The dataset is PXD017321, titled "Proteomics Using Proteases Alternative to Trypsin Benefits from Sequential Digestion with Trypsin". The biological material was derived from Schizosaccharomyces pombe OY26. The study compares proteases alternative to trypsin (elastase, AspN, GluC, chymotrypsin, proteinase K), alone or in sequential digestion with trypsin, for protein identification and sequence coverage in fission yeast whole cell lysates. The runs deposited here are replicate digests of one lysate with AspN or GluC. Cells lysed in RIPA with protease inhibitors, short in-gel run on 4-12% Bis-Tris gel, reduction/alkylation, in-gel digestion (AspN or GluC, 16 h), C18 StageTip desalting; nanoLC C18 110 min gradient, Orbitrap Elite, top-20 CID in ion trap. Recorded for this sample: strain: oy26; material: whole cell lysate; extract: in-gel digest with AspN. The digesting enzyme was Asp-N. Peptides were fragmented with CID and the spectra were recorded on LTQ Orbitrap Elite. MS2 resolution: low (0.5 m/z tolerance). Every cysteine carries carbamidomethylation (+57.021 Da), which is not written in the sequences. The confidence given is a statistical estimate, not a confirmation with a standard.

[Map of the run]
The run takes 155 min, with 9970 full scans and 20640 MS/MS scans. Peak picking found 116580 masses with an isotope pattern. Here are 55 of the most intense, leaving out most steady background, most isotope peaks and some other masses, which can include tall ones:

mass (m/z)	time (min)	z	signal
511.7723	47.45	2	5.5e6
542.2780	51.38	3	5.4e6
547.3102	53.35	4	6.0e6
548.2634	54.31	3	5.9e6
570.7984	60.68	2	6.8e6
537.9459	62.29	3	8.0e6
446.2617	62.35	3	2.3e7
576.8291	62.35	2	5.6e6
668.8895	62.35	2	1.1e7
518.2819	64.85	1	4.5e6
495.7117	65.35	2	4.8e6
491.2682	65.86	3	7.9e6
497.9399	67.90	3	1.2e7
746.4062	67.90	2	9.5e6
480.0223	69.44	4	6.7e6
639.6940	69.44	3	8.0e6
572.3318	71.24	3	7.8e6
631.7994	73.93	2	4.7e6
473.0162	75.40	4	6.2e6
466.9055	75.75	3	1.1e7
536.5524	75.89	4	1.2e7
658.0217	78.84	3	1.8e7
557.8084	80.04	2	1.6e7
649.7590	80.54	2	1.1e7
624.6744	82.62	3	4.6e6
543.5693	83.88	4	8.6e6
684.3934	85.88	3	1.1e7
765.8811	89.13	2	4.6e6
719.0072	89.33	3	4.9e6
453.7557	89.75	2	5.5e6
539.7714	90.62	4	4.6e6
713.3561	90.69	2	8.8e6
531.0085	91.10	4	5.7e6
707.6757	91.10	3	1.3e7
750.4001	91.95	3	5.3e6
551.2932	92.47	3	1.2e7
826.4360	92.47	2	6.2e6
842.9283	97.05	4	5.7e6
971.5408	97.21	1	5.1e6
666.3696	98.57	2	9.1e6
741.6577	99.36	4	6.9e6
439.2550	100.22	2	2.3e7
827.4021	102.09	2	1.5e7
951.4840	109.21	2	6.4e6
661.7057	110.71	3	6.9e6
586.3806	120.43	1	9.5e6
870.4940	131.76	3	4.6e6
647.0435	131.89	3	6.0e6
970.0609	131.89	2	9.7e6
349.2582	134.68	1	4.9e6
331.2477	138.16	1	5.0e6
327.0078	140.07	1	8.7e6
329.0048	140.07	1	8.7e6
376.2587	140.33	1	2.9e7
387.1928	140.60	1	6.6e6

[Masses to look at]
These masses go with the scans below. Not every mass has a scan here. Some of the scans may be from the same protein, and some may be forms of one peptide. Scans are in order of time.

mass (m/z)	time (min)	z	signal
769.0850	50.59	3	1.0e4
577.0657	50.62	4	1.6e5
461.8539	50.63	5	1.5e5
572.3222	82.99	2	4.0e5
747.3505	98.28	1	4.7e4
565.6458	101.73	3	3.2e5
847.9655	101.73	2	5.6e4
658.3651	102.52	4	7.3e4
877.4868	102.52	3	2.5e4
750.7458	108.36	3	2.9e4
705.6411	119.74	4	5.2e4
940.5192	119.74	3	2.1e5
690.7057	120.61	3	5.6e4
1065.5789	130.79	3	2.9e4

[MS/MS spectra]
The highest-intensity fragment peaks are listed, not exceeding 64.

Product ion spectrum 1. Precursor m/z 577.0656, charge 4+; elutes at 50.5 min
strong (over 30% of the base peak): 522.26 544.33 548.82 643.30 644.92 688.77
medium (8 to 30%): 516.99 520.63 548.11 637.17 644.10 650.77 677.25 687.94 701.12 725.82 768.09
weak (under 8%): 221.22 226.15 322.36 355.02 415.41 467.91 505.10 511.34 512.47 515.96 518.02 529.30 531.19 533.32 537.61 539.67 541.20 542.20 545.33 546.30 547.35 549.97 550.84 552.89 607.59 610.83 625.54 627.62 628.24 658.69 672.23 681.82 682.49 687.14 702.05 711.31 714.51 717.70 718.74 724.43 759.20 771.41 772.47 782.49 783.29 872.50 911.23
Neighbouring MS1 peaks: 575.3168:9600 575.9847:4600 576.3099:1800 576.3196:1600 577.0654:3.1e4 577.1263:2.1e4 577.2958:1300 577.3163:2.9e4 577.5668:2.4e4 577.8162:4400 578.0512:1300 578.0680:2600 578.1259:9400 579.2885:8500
Peak identities:
643.30 y5
522.26 y13+++
637.17 y11++
768.09 b13++
650.77 y16+++
701.12 y12++
725.82 b18+++
872.50 y7
771.41 y6
724.43 b6-H2O
226.15 b2-H2O
782.49 y13++
Top hit: DKLQKEYKESLATKPREEI (99%)

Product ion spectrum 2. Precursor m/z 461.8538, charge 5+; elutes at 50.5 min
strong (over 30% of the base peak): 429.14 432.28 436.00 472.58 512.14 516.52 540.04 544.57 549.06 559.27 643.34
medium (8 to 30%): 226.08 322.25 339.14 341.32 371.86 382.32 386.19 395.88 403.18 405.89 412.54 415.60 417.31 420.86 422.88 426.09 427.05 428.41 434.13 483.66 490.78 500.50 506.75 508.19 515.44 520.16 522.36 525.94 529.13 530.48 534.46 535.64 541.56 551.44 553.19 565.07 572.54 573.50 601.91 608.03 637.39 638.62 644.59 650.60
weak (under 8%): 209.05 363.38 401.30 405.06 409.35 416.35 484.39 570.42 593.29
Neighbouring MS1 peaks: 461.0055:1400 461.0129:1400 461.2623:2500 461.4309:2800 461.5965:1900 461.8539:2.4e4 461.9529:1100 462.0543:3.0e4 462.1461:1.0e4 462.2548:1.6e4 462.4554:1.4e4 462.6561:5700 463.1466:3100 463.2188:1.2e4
Peak identities:
643.34 y5
572.54 y10++
371.86 b6++
226.08 b2-H2O
Top hit: DKLQKEYKESLATKPREEI (99%)

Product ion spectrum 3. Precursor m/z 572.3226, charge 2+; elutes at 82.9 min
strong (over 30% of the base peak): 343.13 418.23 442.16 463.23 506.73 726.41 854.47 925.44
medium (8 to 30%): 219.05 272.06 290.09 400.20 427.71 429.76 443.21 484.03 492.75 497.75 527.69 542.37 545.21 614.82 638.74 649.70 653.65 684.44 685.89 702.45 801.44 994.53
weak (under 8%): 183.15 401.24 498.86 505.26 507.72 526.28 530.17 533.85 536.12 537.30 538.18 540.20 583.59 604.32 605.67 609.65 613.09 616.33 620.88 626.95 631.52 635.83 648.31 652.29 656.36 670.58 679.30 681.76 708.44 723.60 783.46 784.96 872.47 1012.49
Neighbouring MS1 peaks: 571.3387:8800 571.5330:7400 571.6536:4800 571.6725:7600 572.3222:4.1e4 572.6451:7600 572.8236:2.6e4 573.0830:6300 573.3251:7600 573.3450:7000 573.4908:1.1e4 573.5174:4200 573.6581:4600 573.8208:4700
Peak identities:
726.41 b8
854.47 b9
506.73 b11++
418.23 y4
463.23 b10++ or y10-H2O++
442.16 b5
925.44 b10
343.13 b4
702.45 y7
272.06 b3
427.71 b9++ or y9-H2O++
801.44 y8
400.20 y4-H2O
290.09 y3
219.05 y2
994.53 b11-H2O
443.21 b5 isotope
684.44 y7-H2O
872.47 y9
708.44 b8-H2O
783.46 y8-H2O
183.15 b2-H2O
1012.49 b11
Top hit: (ac)-SAAAVKGVQASL (99%)

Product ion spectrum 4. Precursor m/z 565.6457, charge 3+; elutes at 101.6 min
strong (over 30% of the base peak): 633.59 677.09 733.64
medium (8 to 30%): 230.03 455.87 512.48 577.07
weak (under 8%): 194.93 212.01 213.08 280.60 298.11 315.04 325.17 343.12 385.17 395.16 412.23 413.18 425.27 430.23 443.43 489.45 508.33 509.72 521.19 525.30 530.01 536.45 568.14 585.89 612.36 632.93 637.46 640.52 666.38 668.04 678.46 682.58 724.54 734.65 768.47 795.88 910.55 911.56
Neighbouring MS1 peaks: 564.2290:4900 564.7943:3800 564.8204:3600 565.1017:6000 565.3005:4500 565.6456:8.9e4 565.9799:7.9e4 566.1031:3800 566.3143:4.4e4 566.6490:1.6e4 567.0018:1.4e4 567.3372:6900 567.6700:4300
Peak identities:
677.09 y11++
633.59 y10++
733.64 y12++
455.87 y7++
230.03 b2
512.48 y8++
577.07 y9++
910.55 y7
343.12 b3
911.56 y7 isotope
413.18 b4-NH3
525.30 b5-H2O
212.01 b2-H2O
412.23 b4-H2O
430.23 b4
668.04 y11-H2O++
666.38 y5
Top hit: DNLSLEIPFIQHRL (99%)

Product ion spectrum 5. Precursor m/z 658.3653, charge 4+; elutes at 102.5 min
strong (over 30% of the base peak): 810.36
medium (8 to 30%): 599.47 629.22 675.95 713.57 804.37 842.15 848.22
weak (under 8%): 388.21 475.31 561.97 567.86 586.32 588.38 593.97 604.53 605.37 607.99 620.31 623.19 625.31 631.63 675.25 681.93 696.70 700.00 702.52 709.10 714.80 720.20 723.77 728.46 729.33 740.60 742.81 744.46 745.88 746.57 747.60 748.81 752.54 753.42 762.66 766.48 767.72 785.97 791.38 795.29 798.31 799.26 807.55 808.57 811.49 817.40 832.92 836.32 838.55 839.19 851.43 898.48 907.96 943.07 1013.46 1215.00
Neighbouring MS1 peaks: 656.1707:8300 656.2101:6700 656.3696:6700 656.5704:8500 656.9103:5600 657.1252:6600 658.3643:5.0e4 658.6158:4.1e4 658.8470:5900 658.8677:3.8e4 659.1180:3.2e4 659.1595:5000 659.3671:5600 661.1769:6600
Peak identities:
810.36 b24+++
848.22 b25+++
629.22 b18+++
842.15 b16-H2O++ or b25-H2O+++
599.47 b17-H2O+++
675.95 b20-H2O+++
804.37 b24-H2O+++
713.57 b21-H2O+++
702.52 b13++
475.31 y5
746.57 y8
588.38 y6
728.46 y8-H2O
807.55 b15++
388.21 y4
747.60 y8 isotope
729.33 y8-H2O isotope
Top hit: DGKVIKGTSWETTPISIAASISKGLA (99%)

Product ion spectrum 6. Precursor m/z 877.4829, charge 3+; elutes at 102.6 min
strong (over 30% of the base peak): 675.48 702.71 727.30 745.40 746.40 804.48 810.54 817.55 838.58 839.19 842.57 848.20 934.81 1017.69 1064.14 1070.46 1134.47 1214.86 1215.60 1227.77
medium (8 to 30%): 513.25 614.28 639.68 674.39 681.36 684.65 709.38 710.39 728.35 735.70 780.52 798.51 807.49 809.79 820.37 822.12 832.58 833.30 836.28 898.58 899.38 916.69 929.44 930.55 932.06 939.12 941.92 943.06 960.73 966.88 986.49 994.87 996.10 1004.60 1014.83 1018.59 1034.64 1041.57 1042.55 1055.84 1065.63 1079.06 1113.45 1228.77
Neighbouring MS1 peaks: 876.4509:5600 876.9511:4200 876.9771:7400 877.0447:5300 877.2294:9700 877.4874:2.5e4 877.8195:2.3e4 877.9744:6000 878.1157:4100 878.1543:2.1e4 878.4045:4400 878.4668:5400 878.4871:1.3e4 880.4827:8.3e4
The same neutral mass as scan 5, at another charge and at about the same time. Shared peaks include scan 5's b13++, b15++, b24+++, b25+++ and y8.
Peak identities:
848.20 b25+++
1214.86 b24++
810.54 b24+++
817.55 y9
1227.77 y13
746.40 y8
1017.69 y11
702.71 b13++
839.19 y25+++
675.48 y7
807.49 b15++
943.06 b18++
1228.77 y13 isotope
930.55 y10
798.51 b15-H2O++
1018.59 y11 isotope
898.58 b17-H2O++
916.69 y18++
Top hit: DGKVIKGTSWETTPISIAASISKGLA (90%)

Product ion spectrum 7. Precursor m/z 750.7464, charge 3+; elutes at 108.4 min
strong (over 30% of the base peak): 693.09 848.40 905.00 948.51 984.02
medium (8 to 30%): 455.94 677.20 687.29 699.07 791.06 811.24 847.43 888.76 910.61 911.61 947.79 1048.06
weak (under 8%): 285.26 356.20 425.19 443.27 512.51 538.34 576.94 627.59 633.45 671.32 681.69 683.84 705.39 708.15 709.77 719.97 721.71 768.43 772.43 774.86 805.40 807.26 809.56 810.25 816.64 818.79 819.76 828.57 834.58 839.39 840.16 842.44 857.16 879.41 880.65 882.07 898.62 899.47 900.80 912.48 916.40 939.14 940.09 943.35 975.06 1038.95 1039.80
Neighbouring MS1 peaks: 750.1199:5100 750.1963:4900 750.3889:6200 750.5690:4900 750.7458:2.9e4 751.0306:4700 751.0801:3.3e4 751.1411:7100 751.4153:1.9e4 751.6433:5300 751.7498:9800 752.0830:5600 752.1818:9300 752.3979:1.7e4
Compared with scan 4, this peptide measures about 555.30 Da heavier. Recurring here: scan 4's y7, y7++, y10++ and y11++.
Peak identities:
984.02 y17++
948.51 y16++
848.40 y14++
905.00 y15++
699.07 y18+++
910.61 y7
677.20 y11++
1048.06 y18++
455.94 y7++
911.61 y7 isotope
443.27 b5
538.34 b6-H2O
633.45 y10++
285.26 b3
356.20 b4
671.32 b7
Top hit: GVQASLDNLSLEIPFIQHRL (99%)

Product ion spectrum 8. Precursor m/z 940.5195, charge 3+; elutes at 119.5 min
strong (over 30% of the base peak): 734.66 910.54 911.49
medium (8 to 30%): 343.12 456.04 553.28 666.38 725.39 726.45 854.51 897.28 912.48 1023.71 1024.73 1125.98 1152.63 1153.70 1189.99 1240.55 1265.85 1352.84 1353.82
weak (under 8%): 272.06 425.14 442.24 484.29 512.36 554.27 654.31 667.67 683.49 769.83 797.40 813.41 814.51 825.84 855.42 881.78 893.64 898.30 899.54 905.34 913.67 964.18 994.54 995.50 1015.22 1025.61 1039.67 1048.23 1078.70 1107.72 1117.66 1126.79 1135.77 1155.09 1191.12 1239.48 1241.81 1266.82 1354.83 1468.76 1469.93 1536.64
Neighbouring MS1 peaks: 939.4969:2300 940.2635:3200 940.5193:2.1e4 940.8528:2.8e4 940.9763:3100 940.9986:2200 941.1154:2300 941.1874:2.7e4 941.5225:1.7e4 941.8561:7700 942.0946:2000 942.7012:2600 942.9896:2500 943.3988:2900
Compared with scan 3, the neutral mass is about 1675.91 Da heavier. Shared peaks include scan 3's b3, b4, b5, b8 and b9.
Peak identities:
910.54 y7
911.49 y7 isotope
734.66 b15++
1023.71 y8
343.12 b4
1152.63 y9
1352.84 y11
1240.55 b13
553.28 y4
854.51 b9
726.45 b8
1353.82 y11 isotope
1189.99 y21++
456.04 y7++
1024.73 y8 isotope
1265.85 y10
666.38 y5
725.39 b15-H2O++
442.24 b5
1239.48 y22++
272.06 b3
813.41 y6
512.36 y8++
1107.72 b12-H2O
554.27 y4 isotope
994.54 b11-H2O
Top hit: (ac)-SAAAVKGVQASLDNLSLEIPFIQHRL (99%)

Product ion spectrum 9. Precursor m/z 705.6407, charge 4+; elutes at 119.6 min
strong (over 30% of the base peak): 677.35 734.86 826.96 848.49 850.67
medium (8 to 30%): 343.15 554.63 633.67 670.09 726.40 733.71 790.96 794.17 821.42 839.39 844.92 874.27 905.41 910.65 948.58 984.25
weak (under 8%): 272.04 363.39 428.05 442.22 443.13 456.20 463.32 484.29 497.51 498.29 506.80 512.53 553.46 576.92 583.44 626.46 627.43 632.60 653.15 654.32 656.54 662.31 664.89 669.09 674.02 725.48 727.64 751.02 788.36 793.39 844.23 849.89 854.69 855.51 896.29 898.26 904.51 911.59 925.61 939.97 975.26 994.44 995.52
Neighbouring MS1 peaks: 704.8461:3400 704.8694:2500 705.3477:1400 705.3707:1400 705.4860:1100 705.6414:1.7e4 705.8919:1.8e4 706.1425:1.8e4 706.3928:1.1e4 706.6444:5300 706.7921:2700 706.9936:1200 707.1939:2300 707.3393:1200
Same neutral mass as scan 8, in a different charge state and at about the same time. Shared peaks include scan 8's b3, b4, b5, b8, b15++ and y7.
Peak identities:
677.35 y11++ or b14++
826.96 y22+++
734.86 b15++
633.67 y10++
844.92 b24+++
343.15 b4
726.40 b8
910.65 y7
733.71 y12++
904.51 y15++
272.04 b3
442.22 b5
925.61 b10
Top hit: (ac)-SAAAVKGVQASLDNLSLEIPFIQHRL (99%)

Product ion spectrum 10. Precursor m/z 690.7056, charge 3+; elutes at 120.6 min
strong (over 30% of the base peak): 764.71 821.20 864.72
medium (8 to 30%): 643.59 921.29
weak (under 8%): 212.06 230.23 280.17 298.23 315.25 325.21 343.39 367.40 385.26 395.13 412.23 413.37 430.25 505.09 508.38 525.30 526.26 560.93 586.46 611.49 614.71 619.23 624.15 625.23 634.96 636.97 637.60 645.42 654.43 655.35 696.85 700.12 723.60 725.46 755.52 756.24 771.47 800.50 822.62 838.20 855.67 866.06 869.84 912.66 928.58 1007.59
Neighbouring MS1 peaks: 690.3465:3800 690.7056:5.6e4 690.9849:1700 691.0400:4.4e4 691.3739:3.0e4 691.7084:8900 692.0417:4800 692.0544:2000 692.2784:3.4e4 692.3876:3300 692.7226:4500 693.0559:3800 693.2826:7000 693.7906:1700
Relative to scan 4, the neutral mass is about 375.18 Da heavier. The peaks in common include that scan's b2 and b3. Moved by the same mass, divided by the ion's charge: that scan's y7++ to 643.59 (y10++ here), y8++ to 700.12 (y11++ here), y9++ to 764.71 (y12++ here), y10++ to 821.20 (y13++ here), y11++ to 864.72 (y14++ here).
Peak identities:
864.72 y14++
821.20 y13++
764.71 y12++
921.29 y15++
643.59 y10++
700.12 y11++
755.52 y12-H2O++
230.23 b2
343.39 b3
525.30 b5-H2O
655.35 b6-NH3
654.43 b6-H2O
855.67 y14-H2O++
614.71 y15+++
526.26 b5-H2O isotope
Top hit: DNLSLEIPFIQHRLDLF (99%)

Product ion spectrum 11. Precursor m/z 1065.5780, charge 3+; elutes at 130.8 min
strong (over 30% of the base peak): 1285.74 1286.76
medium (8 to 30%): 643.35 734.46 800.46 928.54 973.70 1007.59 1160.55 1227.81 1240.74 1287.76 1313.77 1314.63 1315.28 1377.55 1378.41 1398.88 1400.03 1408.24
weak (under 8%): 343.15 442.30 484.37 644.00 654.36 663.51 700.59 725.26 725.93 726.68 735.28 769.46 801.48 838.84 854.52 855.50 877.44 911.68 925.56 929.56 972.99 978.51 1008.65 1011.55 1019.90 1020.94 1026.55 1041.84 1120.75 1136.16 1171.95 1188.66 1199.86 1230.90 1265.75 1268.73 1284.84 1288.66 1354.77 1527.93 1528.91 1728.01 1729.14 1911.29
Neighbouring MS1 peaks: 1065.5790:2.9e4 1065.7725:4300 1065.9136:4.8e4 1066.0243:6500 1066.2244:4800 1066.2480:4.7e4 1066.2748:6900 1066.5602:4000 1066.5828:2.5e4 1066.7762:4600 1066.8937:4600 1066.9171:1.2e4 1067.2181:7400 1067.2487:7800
Relative to scan 8, this peptide measures about 375.18 Da heavier. The peaks in common include scan 8's b4, b5, b9, b13 and b15++. Moved by the same mass, divided by the ion's charge: that scan's y4 to 928.54 (y7 here), y6 to 1188.66 (y9 here), y7 to 1285.74 (y10 here), y7++ to 643.35 (y10++ here), y8 to 1398.88 (y11 here).
Peak identities:
1285.74 y10
1286.76 y10 isotope
734.46 b15++
1377.55 y24++
928.54 y7
1398.88 y11
800.46 y6
643.35 y10++
1240.74 b13
1400.03 y11 isotope
442.30 b5
854.52 b9
1527.93 y12
343.15 b4
1354.77 b14
1728.01 y14
929.56 y7 isotope
801.48 y6 isotope
663.51 y5
1188.66 y9
1729.14 y14 isotope
925.56 b10
1026.55 y17-H2O++
1268.73 y10-NH3
1528.91 y12 isotope
1284.84 y22++
Top hit: (ac)-SAAAVKGVQASLDNLSLEIPFIQHRLDLF (99%)

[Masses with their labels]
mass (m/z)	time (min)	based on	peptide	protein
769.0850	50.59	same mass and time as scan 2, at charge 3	DKLQKEYKESLATKPREEI	ths1
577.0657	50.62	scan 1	DKLQKEYKESLATKPREEI	ths1
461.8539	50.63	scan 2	DKLQKEYKESLATKPREEI	ths1
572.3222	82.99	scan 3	(ac)-SAAAVKGVQASL	ths1
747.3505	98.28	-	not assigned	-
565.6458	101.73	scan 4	DNLSLEIPFIQHRL	ths1
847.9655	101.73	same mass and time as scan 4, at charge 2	DNLSLEIPFIQHRL	ths1
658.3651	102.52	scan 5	DGKVIKGTSWETTPISIAASISKGLA	ths1
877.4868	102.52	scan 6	DGKVIKGTSWETTPISIAASISKGLA	ths1
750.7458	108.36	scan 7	GVQASLDNLSLEIPFIQHRL	ths1
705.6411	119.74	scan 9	(ac)-SAAAVKGVQASLDNLSLEIPFIQHRL	ths1
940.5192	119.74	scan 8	(ac)-SAAAVKGVQASLDNLSLEIPFIQHRL	ths1
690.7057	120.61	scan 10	DNLSLEIPFIQHRLDLF	ths1
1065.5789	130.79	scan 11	(ac)-SAAAVKGVQASLDNLSLEIPFIQHRLDLF	ths1

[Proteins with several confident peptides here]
- Scans 1, 2, 3, 4, 5, 6, 7, 8, 9, 10 and 11: 8 peptides of Threonine--tRNA ligase, cytoplasmic (ths1, P87144). These scans cover residues 2-49 and 55-80 of its 703 residues.